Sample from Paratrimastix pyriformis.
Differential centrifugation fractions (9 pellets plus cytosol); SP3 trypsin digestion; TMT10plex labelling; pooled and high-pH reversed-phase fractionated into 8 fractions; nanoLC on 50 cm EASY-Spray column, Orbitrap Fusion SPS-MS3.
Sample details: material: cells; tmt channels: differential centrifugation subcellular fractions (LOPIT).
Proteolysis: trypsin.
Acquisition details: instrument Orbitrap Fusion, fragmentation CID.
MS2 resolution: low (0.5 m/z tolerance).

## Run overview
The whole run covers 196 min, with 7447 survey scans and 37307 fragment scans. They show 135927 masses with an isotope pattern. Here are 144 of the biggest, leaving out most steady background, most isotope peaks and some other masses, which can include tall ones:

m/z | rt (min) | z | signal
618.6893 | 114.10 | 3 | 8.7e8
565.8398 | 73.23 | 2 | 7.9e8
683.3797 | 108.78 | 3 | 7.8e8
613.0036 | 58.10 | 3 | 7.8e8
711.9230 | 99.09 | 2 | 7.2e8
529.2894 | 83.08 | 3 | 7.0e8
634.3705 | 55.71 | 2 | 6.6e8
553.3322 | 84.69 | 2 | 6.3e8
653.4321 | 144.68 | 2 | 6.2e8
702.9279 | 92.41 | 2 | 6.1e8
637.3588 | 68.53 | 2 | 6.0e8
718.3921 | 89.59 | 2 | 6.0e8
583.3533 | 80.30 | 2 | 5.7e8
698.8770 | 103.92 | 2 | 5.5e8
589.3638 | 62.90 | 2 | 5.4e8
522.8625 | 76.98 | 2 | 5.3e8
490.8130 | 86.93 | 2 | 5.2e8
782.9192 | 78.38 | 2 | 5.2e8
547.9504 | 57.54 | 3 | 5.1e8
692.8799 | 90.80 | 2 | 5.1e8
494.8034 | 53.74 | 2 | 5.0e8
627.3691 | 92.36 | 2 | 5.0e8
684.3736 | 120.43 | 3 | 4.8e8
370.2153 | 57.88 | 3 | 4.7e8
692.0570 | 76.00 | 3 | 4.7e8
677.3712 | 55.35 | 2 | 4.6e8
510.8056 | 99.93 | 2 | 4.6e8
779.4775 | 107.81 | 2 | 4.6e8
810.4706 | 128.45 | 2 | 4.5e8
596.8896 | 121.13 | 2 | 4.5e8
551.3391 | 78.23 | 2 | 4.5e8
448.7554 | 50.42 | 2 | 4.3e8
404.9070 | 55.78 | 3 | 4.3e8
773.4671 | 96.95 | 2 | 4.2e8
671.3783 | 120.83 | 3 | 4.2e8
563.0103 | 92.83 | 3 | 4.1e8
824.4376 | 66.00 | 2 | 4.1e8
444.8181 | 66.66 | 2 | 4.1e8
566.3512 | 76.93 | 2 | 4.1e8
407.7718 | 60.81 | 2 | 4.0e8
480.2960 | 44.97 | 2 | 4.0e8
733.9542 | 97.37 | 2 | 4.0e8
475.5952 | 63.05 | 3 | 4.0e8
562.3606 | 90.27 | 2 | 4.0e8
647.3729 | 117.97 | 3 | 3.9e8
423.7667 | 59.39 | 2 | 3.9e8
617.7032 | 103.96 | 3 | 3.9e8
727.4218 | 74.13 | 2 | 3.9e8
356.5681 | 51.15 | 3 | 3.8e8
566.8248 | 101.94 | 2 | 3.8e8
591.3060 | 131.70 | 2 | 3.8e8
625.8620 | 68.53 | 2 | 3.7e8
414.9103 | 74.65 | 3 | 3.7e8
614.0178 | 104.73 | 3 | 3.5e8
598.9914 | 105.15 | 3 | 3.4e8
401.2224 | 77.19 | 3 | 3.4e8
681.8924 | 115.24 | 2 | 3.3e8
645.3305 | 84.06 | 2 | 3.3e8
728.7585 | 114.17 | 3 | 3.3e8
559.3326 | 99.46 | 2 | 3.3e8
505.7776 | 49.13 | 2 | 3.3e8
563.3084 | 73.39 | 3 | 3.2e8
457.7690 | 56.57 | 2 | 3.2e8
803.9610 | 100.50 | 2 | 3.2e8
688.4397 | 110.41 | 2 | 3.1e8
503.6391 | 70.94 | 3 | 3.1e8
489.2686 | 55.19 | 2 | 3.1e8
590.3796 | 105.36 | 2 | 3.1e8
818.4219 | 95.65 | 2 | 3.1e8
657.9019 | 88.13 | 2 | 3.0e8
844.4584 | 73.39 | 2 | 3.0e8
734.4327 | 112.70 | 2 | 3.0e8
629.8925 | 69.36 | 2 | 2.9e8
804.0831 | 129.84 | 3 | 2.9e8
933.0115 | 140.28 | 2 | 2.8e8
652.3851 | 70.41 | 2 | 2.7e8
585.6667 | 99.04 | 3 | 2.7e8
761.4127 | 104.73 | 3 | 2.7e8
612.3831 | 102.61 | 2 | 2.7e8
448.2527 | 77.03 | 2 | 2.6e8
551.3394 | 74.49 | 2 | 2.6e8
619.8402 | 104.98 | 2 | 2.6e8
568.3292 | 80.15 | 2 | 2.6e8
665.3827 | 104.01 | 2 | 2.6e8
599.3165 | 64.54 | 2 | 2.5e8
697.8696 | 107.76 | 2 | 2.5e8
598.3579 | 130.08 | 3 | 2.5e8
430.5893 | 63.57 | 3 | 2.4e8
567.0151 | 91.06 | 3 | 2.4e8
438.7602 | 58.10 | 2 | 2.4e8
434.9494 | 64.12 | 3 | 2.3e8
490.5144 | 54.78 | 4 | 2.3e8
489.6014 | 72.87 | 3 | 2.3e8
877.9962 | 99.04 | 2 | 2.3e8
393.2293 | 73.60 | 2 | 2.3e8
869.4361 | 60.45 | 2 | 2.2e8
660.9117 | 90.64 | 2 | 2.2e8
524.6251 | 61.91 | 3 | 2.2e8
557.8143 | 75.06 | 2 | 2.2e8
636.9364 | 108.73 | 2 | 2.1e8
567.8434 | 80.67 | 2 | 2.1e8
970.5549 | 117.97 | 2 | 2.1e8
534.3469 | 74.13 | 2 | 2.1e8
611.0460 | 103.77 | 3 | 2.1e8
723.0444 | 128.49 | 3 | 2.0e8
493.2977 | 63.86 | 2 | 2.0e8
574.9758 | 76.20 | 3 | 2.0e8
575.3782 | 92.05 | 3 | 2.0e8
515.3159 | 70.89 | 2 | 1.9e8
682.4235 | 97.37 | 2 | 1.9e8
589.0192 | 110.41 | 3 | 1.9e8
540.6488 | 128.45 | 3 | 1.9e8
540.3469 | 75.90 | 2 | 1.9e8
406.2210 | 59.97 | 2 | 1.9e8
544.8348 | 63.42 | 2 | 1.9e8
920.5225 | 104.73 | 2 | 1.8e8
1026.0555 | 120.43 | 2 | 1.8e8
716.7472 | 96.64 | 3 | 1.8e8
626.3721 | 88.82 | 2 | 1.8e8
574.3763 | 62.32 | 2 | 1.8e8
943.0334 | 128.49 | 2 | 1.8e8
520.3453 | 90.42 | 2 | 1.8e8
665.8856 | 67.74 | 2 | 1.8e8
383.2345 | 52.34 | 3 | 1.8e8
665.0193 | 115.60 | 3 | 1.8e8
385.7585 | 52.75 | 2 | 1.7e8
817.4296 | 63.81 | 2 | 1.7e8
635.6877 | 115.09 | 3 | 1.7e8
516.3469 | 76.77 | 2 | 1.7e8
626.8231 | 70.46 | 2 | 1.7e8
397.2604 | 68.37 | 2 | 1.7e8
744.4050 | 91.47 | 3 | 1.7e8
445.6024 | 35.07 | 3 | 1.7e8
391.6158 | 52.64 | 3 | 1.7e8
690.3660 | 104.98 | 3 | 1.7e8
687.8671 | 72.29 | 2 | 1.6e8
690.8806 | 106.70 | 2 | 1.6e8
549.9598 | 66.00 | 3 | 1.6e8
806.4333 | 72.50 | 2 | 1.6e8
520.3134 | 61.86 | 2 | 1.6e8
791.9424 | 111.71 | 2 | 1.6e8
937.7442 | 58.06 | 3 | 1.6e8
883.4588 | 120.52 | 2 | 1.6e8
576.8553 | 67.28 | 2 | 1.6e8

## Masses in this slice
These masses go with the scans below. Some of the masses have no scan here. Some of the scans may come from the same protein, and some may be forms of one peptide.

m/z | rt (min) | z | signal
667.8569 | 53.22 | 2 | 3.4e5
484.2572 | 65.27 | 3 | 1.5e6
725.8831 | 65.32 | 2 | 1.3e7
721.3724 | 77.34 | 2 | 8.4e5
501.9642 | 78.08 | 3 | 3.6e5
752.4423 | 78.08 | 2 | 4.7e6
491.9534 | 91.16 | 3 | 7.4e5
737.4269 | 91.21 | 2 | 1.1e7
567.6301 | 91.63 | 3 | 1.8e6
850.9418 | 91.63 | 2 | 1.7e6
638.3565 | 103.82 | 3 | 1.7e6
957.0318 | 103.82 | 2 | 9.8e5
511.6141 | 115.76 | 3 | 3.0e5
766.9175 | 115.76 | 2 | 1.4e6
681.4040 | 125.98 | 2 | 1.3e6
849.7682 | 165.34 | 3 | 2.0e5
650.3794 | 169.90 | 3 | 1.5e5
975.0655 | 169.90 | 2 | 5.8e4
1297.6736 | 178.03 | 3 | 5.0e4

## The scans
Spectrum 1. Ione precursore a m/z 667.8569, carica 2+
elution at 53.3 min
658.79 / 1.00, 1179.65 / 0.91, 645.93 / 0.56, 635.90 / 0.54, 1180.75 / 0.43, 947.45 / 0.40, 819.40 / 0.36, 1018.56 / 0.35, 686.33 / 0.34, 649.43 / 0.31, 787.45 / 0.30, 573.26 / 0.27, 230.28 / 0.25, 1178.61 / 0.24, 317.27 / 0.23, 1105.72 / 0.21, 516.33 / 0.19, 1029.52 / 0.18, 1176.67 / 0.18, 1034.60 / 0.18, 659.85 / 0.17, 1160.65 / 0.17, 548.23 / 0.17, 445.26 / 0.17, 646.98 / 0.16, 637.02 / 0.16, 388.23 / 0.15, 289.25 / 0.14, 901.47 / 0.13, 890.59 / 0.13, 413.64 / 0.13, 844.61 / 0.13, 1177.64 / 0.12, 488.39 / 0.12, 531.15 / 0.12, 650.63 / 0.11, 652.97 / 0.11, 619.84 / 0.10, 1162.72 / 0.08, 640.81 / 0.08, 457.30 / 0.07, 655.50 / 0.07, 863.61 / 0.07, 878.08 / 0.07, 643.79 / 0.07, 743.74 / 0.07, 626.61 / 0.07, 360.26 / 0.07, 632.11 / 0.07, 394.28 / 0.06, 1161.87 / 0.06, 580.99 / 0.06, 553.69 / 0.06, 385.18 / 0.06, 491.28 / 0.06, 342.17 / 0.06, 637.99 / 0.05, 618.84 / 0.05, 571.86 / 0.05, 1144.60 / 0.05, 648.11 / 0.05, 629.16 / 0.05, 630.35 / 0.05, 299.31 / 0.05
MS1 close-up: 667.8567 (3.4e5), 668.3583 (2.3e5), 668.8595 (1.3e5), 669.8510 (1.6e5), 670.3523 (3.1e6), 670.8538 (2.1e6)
Best match: (tmt)-SAGAGLTGGQMR
Confidence in the match: high
Other possibilities: -
Peak labels:
658.79 / 1.00 (precursor-H2O^2+), 1179.65 / 0.91 (none), 645.93 / 0.56 (none), 635.90 / 0.54 (none), 1180.75 / 0.43 (none), 947.45 / 0.40 (y10), 819.40 / 0.36 (y8), 1018.56 / 0.35 (y11), 686.33 / 0.34 (b6), 649.43 / 0.31 (y6), 787.45 / 0.30 (b7), 573.26 / 0.27 (b5), 230.28 / 0.25 (none), 1178.61 / 0.24 (none), 317.27 / 0.23 (b1), 1105.72 / 0.21 (none), 516.33 / 0.19 (b4), 1029.52 / 0.18 (b10), 1176.67 / 0.18 (none), 1034.60 / 0.18 (none), 659.85 / 0.17 (none), 1160.65 / 0.17 (b11), 548.23 / 0.17 (y5), 445.26 / 0.17 (b3), 646.98 / 0.16 (none), 637.02 / 0.16 (none), 388.23 / 0.15 (b2), 289.25 / 0.14 (a1), 901.47 / 0.13 (b9), 890.59 / 0.13 (y9), 413.64 / 0.13 (none), 844.61 / 0.13 (b8), 1177.64 / 0.12 (none), 488.39 / 0.12 (a4), 531.15 / 0.12 (y5-NH3), 650.63 / 0.11 (none), 652.97 / 0.11 (none), 619.84 / 0.10 (none), 1162.72 / 0.08 (none), 640.81 / 0.08 (none), 457.30 / 0.07 (none), 655.50 / 0.07 (none), 863.61 / 0.07 (none), 878.08 / 0.07 (none), 643.79 / 0.07 (none), 743.74 / 0.07 (none), 626.61 / 0.07 (none), 360.26 / 0.07 (a2), 632.11 / 0.07 (none), 394.28 / 0.06 (none), 1161.87 / 0.06 (none), 580.99 / 0.06 (none), 553.69 / 0.06 (none), 385.18 / 0.06 (none), 491.28 / 0.06 (y4), 342.17 / 0.06 (none), 637.99 / 0.05 (none), 618.84 / 0.05 (none), 571.86 / 0.05 (none), 1144.60 / 0.05 (none), 648.11 / 0.05 (none), 629.16 / 0.05 (none), 630.35 / 0.05 (none), 299.31 / 0.05 (none)

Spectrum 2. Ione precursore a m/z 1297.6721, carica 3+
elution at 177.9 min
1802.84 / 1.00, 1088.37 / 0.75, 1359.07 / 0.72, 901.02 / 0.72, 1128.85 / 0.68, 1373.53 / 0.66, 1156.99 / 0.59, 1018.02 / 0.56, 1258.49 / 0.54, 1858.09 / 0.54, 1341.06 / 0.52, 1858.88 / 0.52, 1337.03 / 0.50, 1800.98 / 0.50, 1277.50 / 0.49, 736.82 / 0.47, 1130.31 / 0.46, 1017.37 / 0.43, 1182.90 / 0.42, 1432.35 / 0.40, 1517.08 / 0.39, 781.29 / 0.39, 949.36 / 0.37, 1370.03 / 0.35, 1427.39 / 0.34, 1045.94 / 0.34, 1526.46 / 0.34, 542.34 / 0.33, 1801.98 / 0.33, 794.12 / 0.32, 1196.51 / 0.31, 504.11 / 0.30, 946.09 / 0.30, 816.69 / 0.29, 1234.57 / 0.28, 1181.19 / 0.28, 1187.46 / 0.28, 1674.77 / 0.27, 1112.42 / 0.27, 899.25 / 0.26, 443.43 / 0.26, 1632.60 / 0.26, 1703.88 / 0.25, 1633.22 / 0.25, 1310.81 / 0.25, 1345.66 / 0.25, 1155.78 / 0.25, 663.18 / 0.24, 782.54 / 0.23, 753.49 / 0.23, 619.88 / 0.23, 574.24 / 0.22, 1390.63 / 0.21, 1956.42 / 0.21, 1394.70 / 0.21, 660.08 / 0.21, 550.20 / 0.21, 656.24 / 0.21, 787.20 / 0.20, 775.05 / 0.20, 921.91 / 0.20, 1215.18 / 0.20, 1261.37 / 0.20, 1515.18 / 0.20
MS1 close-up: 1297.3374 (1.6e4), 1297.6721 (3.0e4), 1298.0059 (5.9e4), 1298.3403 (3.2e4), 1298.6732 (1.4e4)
Best match: (tmt)-LAQPAAPAYSGLFSSAEAAGPAPAATAYAAEWEALLR via the M+1 peak
Confidence in the match: fairly high
Other possibilities: -
Peak labels:
1802.84 / 1.00 (none), 1088.37 / 0.75 (none), 1359.07 / 0.72 (none), 901.02 / 0.72 (y17^2+), 1128.85 / 0.68 (none), 1373.53 / 0.66 (none), 1156.99 / 0.59 (none), 1018.02 / 0.56 (none), 1258.49 / 0.54 (none), 1858.09 / 0.54 (y18), 1341.06 / 0.52 (none), 1858.88 / 0.52 (none), 1337.03 / 0.50 (none), 1800.98 / 0.50 (y17), 1277.50 / 0.49 (none), 736.82 / 0.47 (none), 1130.31 / 0.46 (none), 1017.37 / 0.43 (b19^2+), 1182.90 / 0.42 (none), 1432.35 / 0.40 (none), 1517.08 / 0.39 (b13), 781.29 / 0.39 (none), 949.36 / 0.37 (none), 1370.03 / 0.35 (b12), 1427.39 / 0.34 (none), 1045.94 / 0.34 (b20^2+), 1526.46 / 0.34 (none), 542.34 / 0.33 (b3), 1801.98 / 0.33 (none), 794.12 / 0.32 (none), 1196.51 / 0.31 (none), 504.11 / 0.30 (none), 946.09 / 0.30 (none), 816.69 / 0.29 (none), 1234.57 / 0.28 (none), 1181.19 / 0.28 (none), 1187.46 / 0.28 (y24^2+), 1674.77 / 0.27 (y34^2+), 1112.42 / 0.27 (none), 899.25 / 0.26 (none), 443.43 / 0.26 (none), 1632.60 / 0.26 (none), 1703.88 / 0.25 (y16), 1633.22 / 0.25 (none), 1310.81 / 0.25 (none), 1345.66 / 0.25 (none), 1155.78 / 0.25 (none), 663.18 / 0.24 (none), 782.54 / 0.23 (none), 753.49 / 0.23 (a6), 619.88 / 0.23 (none), 574.24 / 0.22 (none), 1390.63 / 0.21 (none), 1956.42 / 0.21 (none), 1394.70 / 0.21 (none), 660.08 / 0.21 (none), 550.20 / 0.21 (none), 656.24 / 0.21 (none), 787.20 / 0.20 (none), 775.05 / 0.20 (none), 921.91 / 0.20 (none), 1215.18 / 0.20 (none), 1261.37 / 0.20 (y25^2+), 1515.18 / 0.20 (none)

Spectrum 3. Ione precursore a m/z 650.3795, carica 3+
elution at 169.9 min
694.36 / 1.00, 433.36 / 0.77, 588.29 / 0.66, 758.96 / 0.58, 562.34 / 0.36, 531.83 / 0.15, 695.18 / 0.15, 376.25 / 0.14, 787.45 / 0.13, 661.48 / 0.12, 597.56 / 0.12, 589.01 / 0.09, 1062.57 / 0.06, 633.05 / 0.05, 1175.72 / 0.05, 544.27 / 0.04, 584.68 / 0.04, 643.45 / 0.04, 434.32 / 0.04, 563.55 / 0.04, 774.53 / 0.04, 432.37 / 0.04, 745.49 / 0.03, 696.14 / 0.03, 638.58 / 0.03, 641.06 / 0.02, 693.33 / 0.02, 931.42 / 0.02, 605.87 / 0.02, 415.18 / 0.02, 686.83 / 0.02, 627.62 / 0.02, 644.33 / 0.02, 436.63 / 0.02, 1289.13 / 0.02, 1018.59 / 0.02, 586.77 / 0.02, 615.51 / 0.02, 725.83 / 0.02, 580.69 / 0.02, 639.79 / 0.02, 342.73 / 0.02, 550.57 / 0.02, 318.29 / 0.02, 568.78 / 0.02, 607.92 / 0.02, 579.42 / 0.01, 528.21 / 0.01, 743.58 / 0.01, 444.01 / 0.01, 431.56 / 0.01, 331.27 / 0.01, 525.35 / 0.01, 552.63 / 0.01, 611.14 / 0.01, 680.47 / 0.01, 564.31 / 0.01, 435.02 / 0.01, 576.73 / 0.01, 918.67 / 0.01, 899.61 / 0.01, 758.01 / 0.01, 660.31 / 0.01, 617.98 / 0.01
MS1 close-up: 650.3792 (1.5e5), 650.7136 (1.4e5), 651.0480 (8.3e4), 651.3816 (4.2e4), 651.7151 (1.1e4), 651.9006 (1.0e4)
Best match: (tmt)-LC(cam)LESVMLLVEGK(tmt)
Confidence in the match: high
Other possibilities: -
Peak labels:
694.36 / 1.00 (b10^2+), 433.36 / 0.77 (y2), 588.29 / 0.66 (b8^2+), 758.96 / 0.58 (b11^2+), 562.34 / 0.36 (y3), 531.83 / 0.15 (b7^2+), 695.18 / 0.15 (none), 376.25 / 0.14 (y1), 787.45 / 0.13 (b12^2+), 661.48 / 0.12 (y4), 597.56 / 0.12 (none), 589.01 / 0.09 (none), 1062.57 / 0.06 (b7), 633.05 / 0.05 (none), 1175.72 / 0.05 (b8), 544.27 / 0.04 (y3-H2O), 584.68 / 0.04 (none), 643.45 / 0.04 (y4-H2O), 434.32 / 0.04 (y2 isotope), 563.55 / 0.04 (none), 774.53 / 0.04 (y5), 432.37 / 0.04 (none), 745.49 / 0.03 (b4), 696.14 / 0.03 (none), 638.58 / 0.03 (none), 641.06 / 0.02 (none), 693.33 / 0.02 (none), 931.42 / 0.02 (b6), 605.87 / 0.02 (none), 415.18 / 0.02 (none), 686.83 / 0.02 (none), 627.62 / 0.02 (none), 644.33 / 0.02 (y4-H2O isotope), 436.63 / 0.02 (none), 1289.13 / 0.02 (none), 1018.59 / 0.02 (none), 586.77 / 0.02 (none), 615.51 / 0.02 (none), 725.83 / 0.02 (none), 580.69 / 0.02 (none), 639.79 / 0.02 (none), 342.73 / 0.02 (none), 550.57 / 0.02 (none), 318.29 / 0.02 (none), 568.78 / 0.02 (none), 607.92 / 0.02 (none), 579.42 / 0.01 (none), 528.21 / 0.01 (none), 743.58 / 0.01 (none), 444.01 / 0.01 (none), 431.56 / 0.01 (none), 331.27 / 0.01 (none), 525.35 / 0.01 (none), 552.63 / 0.01 (none), 611.14 / 0.01 (none), 680.47 / 0.01 (none), 564.31 / 0.01 (none), 435.02 / 0.01 (none), 576.73 / 0.01 (none), 918.67 / 0.01 (none), 899.61 / 0.01 (none), 758.01 / 0.01 (none), 660.31 / 0.01 (none), 617.98 / 0.01 (none)

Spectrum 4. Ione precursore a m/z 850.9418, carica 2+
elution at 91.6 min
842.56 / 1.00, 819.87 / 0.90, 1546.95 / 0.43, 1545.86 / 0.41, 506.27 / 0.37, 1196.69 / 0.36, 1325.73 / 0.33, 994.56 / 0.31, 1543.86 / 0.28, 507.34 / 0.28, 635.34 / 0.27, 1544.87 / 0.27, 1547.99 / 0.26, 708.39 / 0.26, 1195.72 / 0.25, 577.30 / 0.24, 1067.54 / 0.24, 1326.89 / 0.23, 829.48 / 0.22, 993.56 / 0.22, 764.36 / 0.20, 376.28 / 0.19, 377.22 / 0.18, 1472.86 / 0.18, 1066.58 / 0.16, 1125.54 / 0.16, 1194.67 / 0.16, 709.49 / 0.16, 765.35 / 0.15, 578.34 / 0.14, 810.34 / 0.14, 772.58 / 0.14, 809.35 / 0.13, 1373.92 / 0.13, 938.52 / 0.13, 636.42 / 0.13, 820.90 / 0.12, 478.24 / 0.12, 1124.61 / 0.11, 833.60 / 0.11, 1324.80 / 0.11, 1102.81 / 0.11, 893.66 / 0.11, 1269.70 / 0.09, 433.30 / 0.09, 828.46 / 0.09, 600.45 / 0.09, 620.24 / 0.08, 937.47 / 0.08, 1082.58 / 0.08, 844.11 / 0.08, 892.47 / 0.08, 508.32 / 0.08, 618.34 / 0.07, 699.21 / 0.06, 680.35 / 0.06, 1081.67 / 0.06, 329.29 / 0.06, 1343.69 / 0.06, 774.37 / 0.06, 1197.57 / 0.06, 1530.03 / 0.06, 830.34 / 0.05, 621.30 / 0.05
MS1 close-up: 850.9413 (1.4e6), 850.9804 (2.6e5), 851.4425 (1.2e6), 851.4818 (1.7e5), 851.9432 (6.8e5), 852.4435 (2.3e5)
Best match: (tmt)-FEAMTQEQMK(tmt)
Confidence in the match: high
Other possibilities: -
Peak labels:
842.56 / 1.00 (none), 819.87 / 0.90 (none), 1546.95 / 0.43 (none), 1545.86 / 0.41 (none), 506.27 / 0.37 (b2), 1196.69 / 0.36 (none), 1325.73 / 0.33 (b9), 994.56 / 0.31 (none), 1543.86 / 0.28 (none), 507.34 / 0.28 (y2), 635.34 / 0.27 (y3), 1544.87 / 0.27 (none), 1547.99 / 0.26 (none), 708.39 / 0.26 (b4), 1195.72 / 0.25 (y8), 577.30 / 0.24 (b3), 1067.54 / 0.24 (none), 1326.89 / 0.23 (b9 isotope), 829.48 / 0.22 (none), 993.56 / 0.22 (y6), 764.36 / 0.20 (y4), 376.28 / 0.19 (y1), 377.22 / 0.18 (b1), 1472.86 / 0.18 (none), 1066.58 / 0.16 (b7), 1125.54 / 0.16 (none), 1194.67 / 0.16 (b8), 709.49 / 0.16 (none), 765.35 / 0.15 (none), 578.34 / 0.14 (none), 810.34 / 0.14 (none), 772.58 / 0.14 (none), 809.35 / 0.13 (b5), 1373.92 / 0.13 (none), 938.52 / 0.13 (none), 636.42 / 0.13 (y3 isotope), 820.90 / 0.12 (none), 478.24 / 0.12 (a2), 1124.61 / 0.11 (y7), 833.60 / 0.11 (none), 1324.80 / 0.11 (y9), 1102.81 / 0.11 (none), 893.66 / 0.11 (none), 1269.70 / 0.09 (none), 433.30 / 0.09 (none), 828.46 / 0.09 (none), 600.45 / 0.09 (none), 620.24 / 0.08 (none), 937.47 / 0.08 (b6), 1082.58 / 0.08 (none), 844.11 / 0.08 (none), 892.47 / 0.08 (y5), 508.32 / 0.08 (y2 isotope), 618.34 / 0.07 (y3-NH3), 699.21 / 0.06 (none), 680.35 / 0.06 (a4), 1081.67 / 0.06 (none), 329.29 / 0.06 (none), 1343.69 / 0.06 (none), 774.37 / 0.06 (none), 1197.57 / 0.06 (none), 1530.03 / 0.06 (none), 830.34 / 0.05 (none), 621.30 / 0.05 (none)

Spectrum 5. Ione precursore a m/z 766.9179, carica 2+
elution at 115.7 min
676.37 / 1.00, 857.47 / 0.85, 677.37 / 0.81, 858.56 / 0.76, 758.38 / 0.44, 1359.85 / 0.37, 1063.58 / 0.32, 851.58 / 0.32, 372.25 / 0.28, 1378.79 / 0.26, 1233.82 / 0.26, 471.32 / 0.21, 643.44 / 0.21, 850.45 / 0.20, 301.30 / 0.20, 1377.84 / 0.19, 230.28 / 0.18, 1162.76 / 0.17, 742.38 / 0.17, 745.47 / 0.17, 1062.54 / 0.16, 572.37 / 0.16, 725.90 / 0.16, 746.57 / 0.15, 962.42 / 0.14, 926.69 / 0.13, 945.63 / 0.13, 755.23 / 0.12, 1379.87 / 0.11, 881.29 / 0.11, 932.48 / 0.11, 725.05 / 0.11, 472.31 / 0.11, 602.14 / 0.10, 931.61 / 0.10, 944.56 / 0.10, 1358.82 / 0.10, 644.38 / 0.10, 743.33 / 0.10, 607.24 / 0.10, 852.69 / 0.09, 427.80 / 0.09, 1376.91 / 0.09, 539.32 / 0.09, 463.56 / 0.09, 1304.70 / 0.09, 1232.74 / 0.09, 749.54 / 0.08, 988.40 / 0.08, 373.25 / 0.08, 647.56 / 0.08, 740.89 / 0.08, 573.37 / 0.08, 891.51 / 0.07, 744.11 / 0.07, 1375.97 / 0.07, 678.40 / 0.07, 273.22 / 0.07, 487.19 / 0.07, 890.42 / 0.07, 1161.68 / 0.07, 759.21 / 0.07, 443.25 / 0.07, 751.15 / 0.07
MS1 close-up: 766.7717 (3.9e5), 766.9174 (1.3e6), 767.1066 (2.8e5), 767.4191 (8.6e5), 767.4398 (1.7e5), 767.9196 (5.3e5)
Best match: (tmt)-AAVTAVDSWLDR
Confidence in the match: high
Other possibilities: -
Peak labels:
676.37 / 1.00 (y5), 857.47 / 0.85 (b7), 677.37 / 0.81 (none), 858.56 / 0.76 (none), 758.38 / 0.44 (precursor-H2O^2+), 1359.85 / 0.37 (none), 1063.58 / 0.32 (none), 851.58 / 0.32 (none), 372.25 / 0.28 (b2), 1378.79 / 0.26 (none), 1233.82 / 0.26 (none), 471.32 / 0.21 (b3), 643.44 / 0.21 (b5), 850.45 / 0.20 (none), 301.30 / 0.20 (b1), 1377.84 / 0.19 (none), 230.28 / 0.18 (none), 1162.76 / 0.17 (none), 742.38 / 0.17 (b6), 745.47 / 0.17 (none), 1062.54 / 0.16 (y9), 572.37 / 0.16 (b4), 725.90 / 0.16 (none), 746.57 / 0.15 (none), 962.42 / 0.14 (none), 926.69 / 0.13 (none), 945.63 / 0.13 (none), 755.23 / 0.12 (none), 1379.87 / 0.11 (none), 881.29 / 0.11 (none), 932.48 / 0.11 (none), 725.05 / 0.11 (none), 472.31 / 0.11 (none), 602.14 / 0.10 (none), 931.61 / 0.10 (none), 944.56 / 0.10 (b8), 1358.82 / 0.10 (b11), 644.38 / 0.10 (b5 isotope), 743.33 / 0.10 (b6 isotope), 607.24 / 0.10 (none), 852.69 / 0.09 (none), 427.80 / 0.09 (none), 1376.91 / 0.09 (none), 539.32 / 0.09 (none), 463.56 / 0.09 (none), 1304.70 / 0.09 (none), 1232.74 / 0.09 (y11), 749.54 / 0.08 (none), 988.40 / 0.08 (none), 373.25 / 0.08 (b2 isotope), 647.56 / 0.08 (none), 740.89 / 0.08 (none), 573.37 / 0.08 (b4 isotope), 891.51 / 0.07 (none), 744.11 / 0.07 (none), 1375.97 / 0.07 (none), 678.40 / 0.07 (none), 273.22 / 0.07 (none), 487.19 / 0.07 (none), 890.42 / 0.07 (y7), 1161.68 / 0.07 (y10), 759.21 / 0.07 (none), 443.25 / 0.07 (a3), 751.15 / 0.07 (none)

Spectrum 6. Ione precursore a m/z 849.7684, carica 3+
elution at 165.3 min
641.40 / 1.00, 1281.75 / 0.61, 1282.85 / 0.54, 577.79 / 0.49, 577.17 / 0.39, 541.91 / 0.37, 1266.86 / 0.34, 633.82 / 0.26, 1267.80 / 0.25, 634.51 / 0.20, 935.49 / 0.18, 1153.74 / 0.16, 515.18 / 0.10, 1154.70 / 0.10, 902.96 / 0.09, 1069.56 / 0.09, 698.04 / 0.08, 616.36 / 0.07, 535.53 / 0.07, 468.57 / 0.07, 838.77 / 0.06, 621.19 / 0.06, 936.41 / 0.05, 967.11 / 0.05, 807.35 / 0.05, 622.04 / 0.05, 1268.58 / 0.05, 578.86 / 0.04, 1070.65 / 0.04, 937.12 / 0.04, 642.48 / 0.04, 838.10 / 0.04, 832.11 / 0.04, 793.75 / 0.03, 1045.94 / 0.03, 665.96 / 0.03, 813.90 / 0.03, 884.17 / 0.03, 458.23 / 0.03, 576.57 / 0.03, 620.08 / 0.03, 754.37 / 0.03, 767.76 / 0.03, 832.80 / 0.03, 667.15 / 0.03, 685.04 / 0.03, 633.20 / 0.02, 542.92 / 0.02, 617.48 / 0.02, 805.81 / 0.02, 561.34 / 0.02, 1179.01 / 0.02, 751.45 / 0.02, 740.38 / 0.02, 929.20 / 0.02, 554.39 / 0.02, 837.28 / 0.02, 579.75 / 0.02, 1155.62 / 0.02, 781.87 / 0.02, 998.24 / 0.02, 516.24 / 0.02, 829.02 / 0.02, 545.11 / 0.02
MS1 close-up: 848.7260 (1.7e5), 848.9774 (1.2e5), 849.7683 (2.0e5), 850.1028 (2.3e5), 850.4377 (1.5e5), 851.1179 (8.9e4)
Best match: (tmt)-YIDWQFAIPDPEGAVTGPWR
Confidence in the match: fairly high
Other possibilities: -
Peak labels:
641.40 / 1.00 (y12^2+), 1281.75 / 0.61 (y12), 1282.85 / 0.54 (y12 isotope), 577.79 / 0.49 (none), 577.17 / 0.39 (none), 541.91 / 0.37 (b6^2+), 1266.86 / 0.34 (b8), 633.82 / 0.26 (b8^2+), 1267.80 / 0.25 (b8 isotope), 634.51 / 0.20 (none), 935.49 / 0.18 (b5), 1153.74 / 0.16 (b7), 515.18 / 0.10 (y4), 1154.70 / 0.10 (b7 isotope), 902.96 / 0.09 (none), 1069.56 / 0.09 (y10), 698.04 / 0.08 (y13^2+), 616.36 / 0.07 (y5), 535.53 / 0.07 (y10^2+), 468.57 / 0.07 (none), 838.77 / 0.06 (none), 621.19 / 0.06 (none), 936.41 / 0.05 (b5 isotope), 967.11 / 0.05 (none), 807.35 / 0.05 (b4), 622.04 / 0.05 (none), 1268.58 / 0.05 (none), 578.86 / 0.04 (none), 1070.65 / 0.04 (y10 isotope), 937.12 / 0.04 (none), 642.48 / 0.04 (none), 838.10 / 0.04 (none), 832.11 / 0.04 (none), 793.75 / 0.03 (none), 1045.94 / 0.03 (none), 665.96 / 0.03 (none), 813.90 / 0.03 (none), 884.17 / 0.03 (none), 458.23 / 0.03 (y3), 576.57 / 0.03 (none), 620.08 / 0.03 (none), 754.37 / 0.03 (none), 767.76 / 0.03 (none), 832.80 / 0.03 (none), 667.15 / 0.03 (none), 685.04 / 0.03 (none), 633.20 / 0.02 (none), 542.92 / 0.02 (none), 617.48 / 0.02 (y5 isotope), 805.81 / 0.02 (none), 561.34 / 0.02 (none), 1179.01 / 0.02 (none), 751.45 / 0.02 (none), 740.38 / 0.02 (none), 929.20 / 0.02 (none), 554.39 / 0.02 (none), 837.28 / 0.02 (none), 579.75 / 0.02 (none), 1155.62 / 0.02 (none), 781.87 / 0.02 (none), 998.24 / 0.02 (none), 516.24 / 0.02 (y4 isotope), 829.02 / 0.02 (none), 545.11 / 0.02 (none)

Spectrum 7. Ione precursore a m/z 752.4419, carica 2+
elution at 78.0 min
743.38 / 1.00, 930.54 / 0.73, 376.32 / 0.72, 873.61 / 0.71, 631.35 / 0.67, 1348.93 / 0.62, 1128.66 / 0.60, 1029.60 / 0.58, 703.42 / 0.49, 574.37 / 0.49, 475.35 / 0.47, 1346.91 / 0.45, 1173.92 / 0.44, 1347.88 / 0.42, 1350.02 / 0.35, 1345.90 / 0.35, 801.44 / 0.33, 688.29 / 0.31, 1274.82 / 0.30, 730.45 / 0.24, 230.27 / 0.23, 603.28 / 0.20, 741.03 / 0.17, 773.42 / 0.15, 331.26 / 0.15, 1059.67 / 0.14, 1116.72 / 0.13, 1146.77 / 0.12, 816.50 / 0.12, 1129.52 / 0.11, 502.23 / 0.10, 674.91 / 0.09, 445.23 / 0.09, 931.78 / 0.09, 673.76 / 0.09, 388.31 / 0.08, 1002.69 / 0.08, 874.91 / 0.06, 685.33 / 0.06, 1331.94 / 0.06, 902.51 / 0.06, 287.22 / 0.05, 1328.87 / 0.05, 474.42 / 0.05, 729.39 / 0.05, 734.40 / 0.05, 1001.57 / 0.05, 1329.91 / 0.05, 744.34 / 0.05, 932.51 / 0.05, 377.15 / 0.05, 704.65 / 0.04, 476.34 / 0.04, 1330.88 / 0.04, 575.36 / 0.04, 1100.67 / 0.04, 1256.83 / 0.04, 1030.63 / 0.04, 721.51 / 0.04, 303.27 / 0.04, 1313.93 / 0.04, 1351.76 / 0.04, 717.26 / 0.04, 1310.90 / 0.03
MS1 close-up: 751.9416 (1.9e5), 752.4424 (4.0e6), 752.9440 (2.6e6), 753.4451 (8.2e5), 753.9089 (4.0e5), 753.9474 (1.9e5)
Best match: (tmt)-TGGGEGIEVVK(tmt)
Confidence in the match: high
Other possibilities: -
Peak labels:
743.38 / 1.00 (precursor-H2O^2+), 930.54 / 0.73 (b8), 376.32 / 0.72 (y1), 873.61 / 0.71 (y6), 631.35 / 0.67 (b5), 1348.93 / 0.62 (none), 1128.66 / 0.60 (b10), 1029.60 / 0.58 (b9), 703.42 / 0.49 (y4), 574.37 / 0.49 (y3), 475.35 / 0.47 (y2), 1346.91 / 0.45 (none), 1173.92 / 0.44 (none), 1347.88 / 0.42 (none), 1350.02 / 0.35 (none), 1345.90 / 0.35 (none), 801.44 / 0.33 (b7), 688.29 / 0.31 (b6), 1274.82 / 0.30 (none), 730.45 / 0.24 (none), 230.27 / 0.23 (none), 603.28 / 0.20 (a5), 741.03 / 0.17 (none), 773.42 / 0.15 (a7), 331.26 / 0.15 (b1), 1059.67 / 0.14 (y8), 1116.72 / 0.13 (y9), 1146.77 / 0.12 (none), 816.50 / 0.12 (y5), 1129.52 / 0.11 (b10 isotope), 502.23 / 0.10 (b4), 674.91 / 0.09 (none), 445.23 / 0.09 (b3), 931.78 / 0.09 (none), 673.76 / 0.09 (none), 388.31 / 0.08 (b2), 1002.69 / 0.08 (y7), 874.91 / 0.06 (none), 685.33 / 0.06 (none), 1331.94 / 0.06 (none), 902.51 / 0.06 (a8), 287.22 / 0.05 (none), 1328.87 / 0.05 (none), 474.42 / 0.05 (a4), 729.39 / 0.05 (none), 734.40 / 0.05 (none), 1001.57 / 0.05 (a9), 1329.91 / 0.05 (none), 744.34 / 0.05 (none), 932.51 / 0.05 (none), 377.15 / 0.05 (y1 isotope), 704.65 / 0.04 (none), 476.34 / 0.04 (y2 isotope), 1330.88 / 0.04 (none), 575.36 / 0.04 (y3 isotope), 1100.67 / 0.04 (a10), 1256.83 / 0.04 (none), 1030.63 / 0.04 (b9 isotope), 721.51 / 0.04 (none), 303.27 / 0.04 (a1), 1313.93 / 0.04 (none), 1351.76 / 0.04 (none), 717.26 / 0.04 (none), 1310.90 / 0.03 (none)

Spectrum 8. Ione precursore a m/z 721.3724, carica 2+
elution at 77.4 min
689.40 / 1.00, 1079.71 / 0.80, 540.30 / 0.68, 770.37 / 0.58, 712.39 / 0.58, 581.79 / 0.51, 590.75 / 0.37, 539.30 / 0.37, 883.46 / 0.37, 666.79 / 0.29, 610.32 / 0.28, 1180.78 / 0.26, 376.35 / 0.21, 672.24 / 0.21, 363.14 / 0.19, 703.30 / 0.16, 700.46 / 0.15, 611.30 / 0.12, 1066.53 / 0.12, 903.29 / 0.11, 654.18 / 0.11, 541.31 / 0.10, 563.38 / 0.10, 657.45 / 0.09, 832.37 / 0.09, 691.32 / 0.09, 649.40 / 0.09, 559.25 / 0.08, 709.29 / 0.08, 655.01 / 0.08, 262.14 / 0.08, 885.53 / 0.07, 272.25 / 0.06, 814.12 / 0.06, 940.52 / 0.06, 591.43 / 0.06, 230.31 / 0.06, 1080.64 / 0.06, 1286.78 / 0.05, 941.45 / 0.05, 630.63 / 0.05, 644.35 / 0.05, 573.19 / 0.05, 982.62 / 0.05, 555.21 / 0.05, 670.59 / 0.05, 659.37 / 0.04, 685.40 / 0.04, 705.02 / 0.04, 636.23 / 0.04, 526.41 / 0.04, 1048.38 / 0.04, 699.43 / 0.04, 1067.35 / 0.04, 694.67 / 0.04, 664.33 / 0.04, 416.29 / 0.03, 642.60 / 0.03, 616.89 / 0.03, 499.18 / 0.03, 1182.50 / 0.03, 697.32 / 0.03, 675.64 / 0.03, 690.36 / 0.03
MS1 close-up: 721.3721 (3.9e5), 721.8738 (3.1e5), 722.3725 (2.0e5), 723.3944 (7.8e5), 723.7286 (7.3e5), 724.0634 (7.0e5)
Best match: TC(cam)TPVLC(cam)AYK(tmt)
Confidence in the match: high
Other possibilities: -
Peak labels:
689.40 / 1.00 (none), 1079.71 / 0.80 (y7), 540.30 / 0.68 (y7^2+), 770.37 / 0.58 (y4), 712.39 / 0.58 (precursor-H2O^2+), 581.79 / 0.51 (y8-H2O^2+), 590.75 / 0.37 (y8^2+), 539.30 / 0.37 (y2), 883.46 / 0.37 (y5), 666.79 / 0.29 (none), 610.32 / 0.28 (y3), 1180.78 / 0.26 (y8), 376.35 / 0.21 (y1), 672.24 / 0.21 (b6), 363.14 / 0.19 (b3), 703.30 / 0.16 (none), 700.46 / 0.15 (none), 611.30 / 0.12 (y3 isotope), 1066.53 / 0.12 (b9), 903.29 / 0.11 (b8), 654.18 / 0.11 (b6-H2O), 541.31 / 0.10 (none), 563.38 / 0.10 (none), 657.45 / 0.09 (none), 832.37 / 0.09 (b7), 691.32 / 0.09 (none), 649.40 / 0.09 (none), 559.25 / 0.08 (b5), 709.29 / 0.08 (none), 655.01 / 0.08 (none), 262.14 / 0.08 (b2), 885.53 / 0.07 (b8-H2O), 272.25 / 0.06 (none), 814.12 / 0.06 (none), 940.52 / 0.06 (none), 591.43 / 0.06 (none), 230.31 / 0.06 (none), 1080.64 / 0.06 (y7 isotope), 1286.78 / 0.05 (none), 941.45 / 0.05 (none), 630.63 / 0.05 (none), 644.35 / 0.05 (a6), 573.19 / 0.05 (none), 982.62 / 0.05 (y6), 555.21 / 0.05 (none), 670.59 / 0.05 (none), 659.37 / 0.04 (none), 685.40 / 0.04 (none), 705.02 / 0.04 (none), 636.23 / 0.04 (none), 526.41 / 0.04 (none), 1048.38 / 0.04 (b9-H2O), 699.43 / 0.04 (none), 1067.35 / 0.04 (b9 isotope), 694.67 / 0.04 (none), 664.33 / 0.04 (none), 416.29 / 0.03 (none), 642.60 / 0.03 (none), 616.89 / 0.03 (none), 499.18 / 0.03 (none), 1182.50 / 0.03 (none), 697.32 / 0.03 (none), 675.64 / 0.03 (none), 690.36 / 0.03 (none)

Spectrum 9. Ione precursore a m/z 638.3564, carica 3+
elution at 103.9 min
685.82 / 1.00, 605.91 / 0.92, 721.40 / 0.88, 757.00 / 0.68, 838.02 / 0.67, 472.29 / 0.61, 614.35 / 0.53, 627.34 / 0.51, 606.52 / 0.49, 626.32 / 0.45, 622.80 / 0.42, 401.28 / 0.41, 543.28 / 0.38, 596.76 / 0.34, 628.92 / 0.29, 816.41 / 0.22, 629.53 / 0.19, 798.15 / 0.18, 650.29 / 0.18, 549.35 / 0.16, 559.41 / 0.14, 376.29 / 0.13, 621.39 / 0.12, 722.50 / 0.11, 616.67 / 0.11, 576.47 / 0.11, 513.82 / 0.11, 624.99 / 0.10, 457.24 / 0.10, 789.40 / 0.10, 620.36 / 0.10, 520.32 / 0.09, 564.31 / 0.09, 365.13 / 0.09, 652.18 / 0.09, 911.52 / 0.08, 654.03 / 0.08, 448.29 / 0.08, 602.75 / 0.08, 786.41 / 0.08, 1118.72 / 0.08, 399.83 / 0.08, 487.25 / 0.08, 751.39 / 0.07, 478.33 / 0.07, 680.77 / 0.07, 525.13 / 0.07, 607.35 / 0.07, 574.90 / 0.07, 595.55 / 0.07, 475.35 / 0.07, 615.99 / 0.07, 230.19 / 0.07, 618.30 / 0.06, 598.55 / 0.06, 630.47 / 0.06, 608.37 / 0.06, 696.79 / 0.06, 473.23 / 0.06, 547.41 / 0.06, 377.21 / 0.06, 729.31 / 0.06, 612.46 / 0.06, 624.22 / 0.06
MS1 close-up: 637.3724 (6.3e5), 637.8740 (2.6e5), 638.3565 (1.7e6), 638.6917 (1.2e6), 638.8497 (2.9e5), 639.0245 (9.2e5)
Best match: (tmt)-TLVDASPLTTAAAAPER
Confidence in the match: high
Other possibilities: -
Peak labels:
685.82 / 1.00 (y14^2+ or b12^2+), 605.91 / 0.92 (b10-H2O^2+), 721.40 / 0.88 (b13^2+), 757.00 / 0.68 (b14^2+), 838.02 / 0.67 (none), 472.29 / 0.61 (y4), 614.35 / 0.53 (y6), 627.34 / 0.51 (none), 606.52 / 0.49 (none), 626.32 / 0.45 (none), 622.80 / 0.42 (none), 401.28 / 0.41 (y3), 543.28 / 0.38 (y5), 596.76 / 0.34 (none), 628.92 / 0.29 (none), 816.41 / 0.22 (b6), 629.53 / 0.19 (none), 798.15 / 0.18 (none), 650.29 / 0.18 (b11^2+), 549.35 / 0.16 (y11^2+), 559.41 / 0.14 (none), 376.29 / 0.13 (none), 621.39 / 0.12 (none), 722.50 / 0.11 (none), 616.67 / 0.11 (none), 576.47 / 0.11 (none), 513.82 / 0.11 (b8^2+), 624.99 / 0.10 (none), 457.24 / 0.10 (b7^2+), 789.40 / 0.10 (none), 620.36 / 0.10 (none), 520.32 / 0.09 (none), 564.31 / 0.09 (b9^2+), 365.13 / 0.09 (none), 652.18 / 0.09 (none), 911.52 / 0.08 (none), 654.03 / 0.08 (none), 448.29 / 0.08 (none), 602.75 / 0.08 (none), 786.41 / 0.08 (y8), 1118.72 / 0.08 (none), 399.83 / 0.08 (none), 487.25 / 0.08 (none), 751.39 / 0.07 (none), 478.33 / 0.07 (none), 680.77 / 0.07 (none), 525.13 / 0.07 (none), 607.35 / 0.07 (none), 574.90 / 0.07 (none), 595.55 / 0.07 (none), 475.35 / 0.07 (none), 615.99 / 0.07 (none), 230.19 / 0.07 (none), 618.30 / 0.06 (none), 598.55 / 0.06 (none), 630.47 / 0.06 (none), 608.37 / 0.06 (none), 696.79 / 0.06 (none), 473.23 / 0.06 (y4 isotope), 547.41 / 0.06 (none), 377.21 / 0.06 (none), 729.31 / 0.06 (b5), 612.46 / 0.06 (none), 624.22 / 0.06 (none)

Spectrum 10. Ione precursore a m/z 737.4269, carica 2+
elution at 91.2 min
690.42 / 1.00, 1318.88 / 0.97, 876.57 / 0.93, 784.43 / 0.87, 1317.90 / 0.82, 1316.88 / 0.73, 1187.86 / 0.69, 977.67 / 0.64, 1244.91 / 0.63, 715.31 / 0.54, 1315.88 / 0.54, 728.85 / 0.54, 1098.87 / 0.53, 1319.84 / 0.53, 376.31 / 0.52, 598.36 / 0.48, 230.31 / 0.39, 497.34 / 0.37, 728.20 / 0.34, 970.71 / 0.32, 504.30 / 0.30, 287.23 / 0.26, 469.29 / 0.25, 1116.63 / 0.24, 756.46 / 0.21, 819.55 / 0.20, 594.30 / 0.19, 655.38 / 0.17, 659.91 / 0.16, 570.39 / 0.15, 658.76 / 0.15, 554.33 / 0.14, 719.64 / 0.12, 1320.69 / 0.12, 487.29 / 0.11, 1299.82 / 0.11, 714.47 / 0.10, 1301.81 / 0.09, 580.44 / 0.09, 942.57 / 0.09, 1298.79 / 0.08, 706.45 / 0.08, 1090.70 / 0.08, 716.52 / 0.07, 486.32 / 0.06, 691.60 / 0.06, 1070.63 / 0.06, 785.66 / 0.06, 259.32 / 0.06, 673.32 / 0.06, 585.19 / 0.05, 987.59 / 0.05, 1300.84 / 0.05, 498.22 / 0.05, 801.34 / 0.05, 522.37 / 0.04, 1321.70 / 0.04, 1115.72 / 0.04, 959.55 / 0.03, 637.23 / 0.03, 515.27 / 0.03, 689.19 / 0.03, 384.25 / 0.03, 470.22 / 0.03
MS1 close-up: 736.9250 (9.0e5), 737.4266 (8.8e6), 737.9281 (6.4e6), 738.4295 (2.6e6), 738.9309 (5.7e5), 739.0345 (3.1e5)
Best match: (tmt)-GPLTGEWQK(tmt)
Confidence in the match: high
Other possibilities: -
Peak labels:
690.42 / 1.00 (y3), 1318.88 / 0.97 (none), 876.57 / 0.93 (y5), 784.43 / 0.87 (b6), 1317.90 / 0.82 (none), 1316.88 / 0.73 (none), 1187.86 / 0.69 (y8), 977.67 / 0.64 (y6), 1244.91 / 0.63 (none), 715.31 / 0.54 (none), 1315.88 / 0.54 (none), 728.85 / 0.54 (precursor-H2O^2+), 1098.87 / 0.53 (none), 1319.84 / 0.53 (none), 376.31 / 0.52 (y1), 598.36 / 0.48 (b4), 230.31 / 0.39 (none), 497.34 / 0.37 (b3), 728.20 / 0.34 (none), 970.71 / 0.32 (b7), 504.30 / 0.30 (y2), 287.23 / 0.26 (b1), 469.29 / 0.25 (a3), 1116.63 / 0.24 (none), 756.46 / 0.21 (a6), 819.55 / 0.20 (y4), 594.30 / 0.19 (y8^2+), 655.38 / 0.17 (b5), 659.91 / 0.16 (none), 570.39 / 0.15 (a4), 658.76 / 0.15 (none), 554.33 / 0.14 (none), 719.64 / 0.12 (none), 1320.69 / 0.12 (none), 487.29 / 0.11 (y2-NH3), 1299.82 / 0.11 (none), 714.47 / 0.10 (none), 1301.81 / 0.09 (none), 580.44 / 0.09 (b4-H2O), 942.57 / 0.09 (a7), 1298.79 / 0.08 (none), 706.45 / 0.08 (none), 1090.70 / 0.08 (y7), 716.52 / 0.07 (none), 486.32 / 0.06 (y2-H2O), 691.60 / 0.06 (y3 isotope), 1070.63 / 0.06 (a8), 785.66 / 0.06 (none), 259.32 / 0.06 (a1), 673.32 / 0.06 (y3-NH3), 585.19 / 0.05 (none), 987.59 / 0.05 (none), 1300.84 / 0.05 (none), 498.22 / 0.05 (b3 isotope), 801.34 / 0.05 (y4-H2O), 522.37 / 0.04 (none), 1321.70 / 0.04 (none), 1115.72 / 0.04 (none), 959.55 / 0.03 (y6-H2O), 637.23 / 0.03 (b5-H2O), 515.27 / 0.03 (none), 689.19 / 0.03 (none), 384.25 / 0.03 (b2), 470.22 / 0.03 (none)

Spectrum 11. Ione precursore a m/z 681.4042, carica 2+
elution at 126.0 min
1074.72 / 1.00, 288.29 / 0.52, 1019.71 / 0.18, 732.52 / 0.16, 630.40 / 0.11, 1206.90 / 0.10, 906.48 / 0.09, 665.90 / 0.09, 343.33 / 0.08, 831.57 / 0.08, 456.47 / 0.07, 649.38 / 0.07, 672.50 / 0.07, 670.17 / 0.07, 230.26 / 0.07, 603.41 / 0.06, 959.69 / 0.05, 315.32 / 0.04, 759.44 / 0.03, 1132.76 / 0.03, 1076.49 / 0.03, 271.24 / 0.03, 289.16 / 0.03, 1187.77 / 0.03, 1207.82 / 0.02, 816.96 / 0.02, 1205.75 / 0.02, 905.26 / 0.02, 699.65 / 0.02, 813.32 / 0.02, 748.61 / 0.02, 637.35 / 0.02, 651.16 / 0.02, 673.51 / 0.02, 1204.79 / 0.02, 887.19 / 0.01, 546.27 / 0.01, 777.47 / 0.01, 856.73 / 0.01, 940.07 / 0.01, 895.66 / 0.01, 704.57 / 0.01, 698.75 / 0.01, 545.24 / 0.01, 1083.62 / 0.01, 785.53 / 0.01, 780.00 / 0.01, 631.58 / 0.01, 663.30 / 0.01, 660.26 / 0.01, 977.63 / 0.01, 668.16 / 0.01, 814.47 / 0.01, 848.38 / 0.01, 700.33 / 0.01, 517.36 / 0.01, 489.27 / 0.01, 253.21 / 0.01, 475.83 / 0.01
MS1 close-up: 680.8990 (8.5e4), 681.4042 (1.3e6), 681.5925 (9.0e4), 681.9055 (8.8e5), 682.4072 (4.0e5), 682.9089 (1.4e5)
Best match: (tmt)-ILFEVQDLR
Confidence in the match: high
Other possibilities: -
Peak labels:
1074.72 / 1.00 (b7), 288.29 / 0.52 (y2), 1019.71 / 0.18 (y8), 732.52 / 0.16 (b4), 630.40 / 0.11 (y5), 1206.90 / 0.10 (none), 906.48 / 0.09 (y7), 665.90 / 0.09 (none), 343.33 / 0.08 (b1), 831.57 / 0.08 (b5), 456.47 / 0.07 (b2), 649.38 / 0.07 (none), 672.50 / 0.07 (precursor-H2O^2+), 670.17 / 0.07 (none), 230.26 / 0.07 (none), 603.41 / 0.06 (b3), 959.69 / 0.05 (b6), 315.32 / 0.04 (a1), 759.44 / 0.03 (y6), 1132.76 / 0.03 (none), 1076.49 / 0.03 (none), 271.24 / 0.03 (y2-NH3), 289.16 / 0.03 (none), 1187.77 / 0.03 (b8), 1207.82 / 0.02 (none), 816.96 / 0.02 (none), 1205.75 / 0.02 (none), 905.26 / 0.02 (none), 699.65 / 0.02 (none), 813.32 / 0.02 (none), 748.61 / 0.02 (none), 637.35 / 0.02 (none), 651.16 / 0.02 (none), 673.51 / 0.02 (none), 1204.79 / 0.02 (none), 887.19 / 0.01 (none), 546.27 / 0.01 (none), 777.47 / 0.01 (none), 856.73 / 0.01 (none), 940.07 / 0.01 (none), 895.66 / 0.01 (none), 704.57 / 0.01 (none), 698.75 / 0.01 (none), 545.24 / 0.01 (none), 1083.62 / 0.01 (none), 785.53 / 0.01 (none), 780.00 / 0.01 (none), 631.58 / 0.01 (y5 isotope), 663.30 / 0.01 (none), 660.26 / 0.01 (none), 977.63 / 0.01 (none), 668.16 / 0.01 (none), 814.47 / 0.01 (none), 848.38 / 0.01 (none), 700.33 / 0.01 (none), 517.36 / 0.01 (none), 489.27 / 0.01 (none), 253.21 / 0.01 (none), 475.83 / 0.01 (none)

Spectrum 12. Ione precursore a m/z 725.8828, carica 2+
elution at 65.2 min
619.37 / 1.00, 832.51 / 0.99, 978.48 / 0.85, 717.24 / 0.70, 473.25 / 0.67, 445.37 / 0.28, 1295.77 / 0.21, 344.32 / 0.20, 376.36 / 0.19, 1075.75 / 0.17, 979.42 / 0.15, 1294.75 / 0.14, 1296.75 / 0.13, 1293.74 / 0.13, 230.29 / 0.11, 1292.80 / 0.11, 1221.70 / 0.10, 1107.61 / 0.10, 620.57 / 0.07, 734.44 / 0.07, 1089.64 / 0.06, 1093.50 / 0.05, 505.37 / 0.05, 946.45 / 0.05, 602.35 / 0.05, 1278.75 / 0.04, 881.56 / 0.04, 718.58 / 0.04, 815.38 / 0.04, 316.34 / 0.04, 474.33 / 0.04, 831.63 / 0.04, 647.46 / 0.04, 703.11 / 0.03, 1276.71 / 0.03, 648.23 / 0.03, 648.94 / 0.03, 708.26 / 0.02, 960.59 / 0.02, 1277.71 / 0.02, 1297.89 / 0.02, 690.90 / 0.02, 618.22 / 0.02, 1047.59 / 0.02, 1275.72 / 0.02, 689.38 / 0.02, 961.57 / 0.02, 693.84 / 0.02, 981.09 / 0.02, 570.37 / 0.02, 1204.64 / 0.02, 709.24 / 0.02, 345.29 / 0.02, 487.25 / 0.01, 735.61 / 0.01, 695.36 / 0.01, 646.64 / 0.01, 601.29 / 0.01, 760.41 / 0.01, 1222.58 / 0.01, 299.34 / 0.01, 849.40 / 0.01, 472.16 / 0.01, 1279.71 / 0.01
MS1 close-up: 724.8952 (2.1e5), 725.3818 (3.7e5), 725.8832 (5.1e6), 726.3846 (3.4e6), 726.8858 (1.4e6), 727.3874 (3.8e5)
Best match: (tmt)-NEPFDNEK(tmt)
Confidence in the match: high
Other possibilities: -
Peak labels:
619.37 / 1.00 (y3), 832.51 / 0.99 (b5), 978.48 / 0.85 (y6), 717.24 / 0.70 (precursor-H2O^2+), 473.25 / 0.67 (b2), 445.37 / 0.28 (a2), 1295.77 / 0.21 (none), 344.32 / 0.20 (b1), 376.36 / 0.19 (y1), 1075.75 / 0.17 (none), 979.42 / 0.15 (y6 isotope), 1294.75 / 0.14 (none), 1296.75 / 0.13 (none), 1293.74 / 0.13 (none), 230.29 / 0.11 (none), 1292.80 / 0.11 (none), 1221.70 / 0.10 (none), 1107.61 / 0.10 (y7), 620.57 / 0.07 (y3 isotope), 734.44 / 0.07 (y4), 1089.64 / 0.06 (y7-H2O), 1093.50 / 0.05 (none), 505.37 / 0.05 (y2), 946.45 / 0.05 (b6), 602.35 / 0.05 (y3-NH3), 1278.75 / 0.04 (none), 881.56 / 0.04 (y5), 718.58 / 0.04 (none), 815.38 / 0.04 (b5-NH3), 316.34 / 0.04 (a1), 474.33 / 0.04 (b2 isotope), 831.63 / 0.04 (none), 647.46 / 0.04 (none), 703.11 / 0.03 (none), 1276.71 / 0.03 (none), 648.23 / 0.03 (none), 648.94 / 0.03 (none), 708.26 / 0.02 (none), 960.59 / 0.02 (y6-H2O), 1277.71 / 0.02 (none), 1297.89 / 0.02 (none), 690.90 / 0.02 (none), 618.22 / 0.02 (none), 1047.59 / 0.02 (a7), 1275.72 / 0.02 (none), 689.38 / 0.02 (a4), 961.57 / 0.02 (none), 693.84 / 0.02 (none), 981.09 / 0.02 (none), 570.37 / 0.02 (b3), 1204.64 / 0.02 (none), 709.24 / 0.02 (none), 345.29 / 0.02 (none), 487.25 / 0.01 (none), 735.61 / 0.01 (y4 isotope), 695.36 / 0.01 (none), 646.64 / 0.01 (none), 601.29 / 0.01 (none), 760.41 / 0.01 (none), 1222.58 / 0.01 (none), 299.34 / 0.01 (none), 849.40 / 0.01 (none), 472.16 / 0.01 (none), 1279.71 / 0.01 (none)

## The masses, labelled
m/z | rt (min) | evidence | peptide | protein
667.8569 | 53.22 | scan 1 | (tmt)-SAGAGLTGGQMR | Dynein heavy chain, cytoplasmic (A0ABQ8UVI2)
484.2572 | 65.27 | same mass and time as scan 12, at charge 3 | (tmt)-NEPFDNEK(tmt) | Dynein heavy chain, cytoplasmic (A0ABQ8UVI2)
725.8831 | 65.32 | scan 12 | (tmt)-NEPFDNEK(tmt) | Dynein heavy chain, cytoplasmic (A0ABQ8UVI2)
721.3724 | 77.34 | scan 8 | TC(cam)TPVLC(cam)AYK(tmt) | Dynein heavy chain, cytoplasmic (A0ABQ8UVI2)
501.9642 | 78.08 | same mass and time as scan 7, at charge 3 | (tmt)-TGGGEGIEVVK(tmt) | Dynein heavy chain, cytoplasmic (A0ABQ8UVI2)
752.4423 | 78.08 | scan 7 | (tmt)-TGGGEGIEVVK(tmt) | Dynein heavy chain, cytoplasmic (A0ABQ8UVI2)
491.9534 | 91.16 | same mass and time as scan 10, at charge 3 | (tmt)-GPLTGEWQK(tmt) | Dynein heavy chain, cytoplasmic (A0ABQ8UVI2)
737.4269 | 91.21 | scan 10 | (tmt)-GPLTGEWQK(tmt) | Dynein heavy chain, cytoplasmic (A0ABQ8UVI2)
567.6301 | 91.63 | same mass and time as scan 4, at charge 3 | (tmt)-FEAMTQEQMK(tmt) | Dynein heavy chain, cytoplasmic (A0ABQ8UVI2)
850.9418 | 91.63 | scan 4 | (tmt)-FEAMTQEQMK(tmt) | Dynein heavy chain, cytoplasmic (A0ABQ8UVI2)
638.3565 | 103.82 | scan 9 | (tmt)-TLVDASPLTTAAAAPER | Dynein heavy chain, cytoplasmic (A0ABQ8UVI2)
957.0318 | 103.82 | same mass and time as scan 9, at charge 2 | (tmt)-TLVDASPLTTAAAAPER | Dynein heavy chain, cytoplasmic (A0ABQ8UVI2)
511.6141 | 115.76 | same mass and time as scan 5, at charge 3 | (tmt)-AAVTAVDSWLDR | Dynein heavy chain, cytoplasmic (A0ABQ8UVI2)
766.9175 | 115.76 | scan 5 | (tmt)-AAVTAVDSWLDR | Dynein heavy chain, cytoplasmic (A0ABQ8UVI2)
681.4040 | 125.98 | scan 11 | (tmt)-ILFEVQDLR | Dynein heavy chain, cytoplasmic (A0ABQ8UVI2)
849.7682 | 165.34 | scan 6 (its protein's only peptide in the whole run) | (tmt)-YIDWQFAIPDPEGAVTGPWR | Zinc finger protein (A0ABQ8UUI6) (rests on one peptide)
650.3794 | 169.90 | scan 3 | (tmt)-LC(cam)LESVMLLVEGK(tmt) | Dynein heavy chain, cytoplasmic (A0ABQ8UVI2)
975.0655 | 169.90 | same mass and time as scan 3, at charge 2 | (tmt)-LC(cam)LESVMLLVEGK(tmt) | Dynein heavy chain, cytoplasmic (A0ABQ8UVI2)
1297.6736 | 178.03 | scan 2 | (tmt)-LAQPAAPAYSGLFSSAEAAGPAPAATAYAAEWEALLR via the M+1 peak | Dynein heavy chain, cytoplasmic (A0ABQ8UVI2)

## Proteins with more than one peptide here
- Scans 1, 2, 3, 4, 5, 7, 8, 9, 10, 11 and 12: 11 peptides of Dynein heavy chain, cytoplasmic (PAPYR_1884, A0ABQ8UVI2). These scans cover residues 2260-2276, 2319-2327, 3380-3392, 3927-3963, 4282-4305, 4843-4861, 4980-4998 and 5050-5059 of its 5169 residues.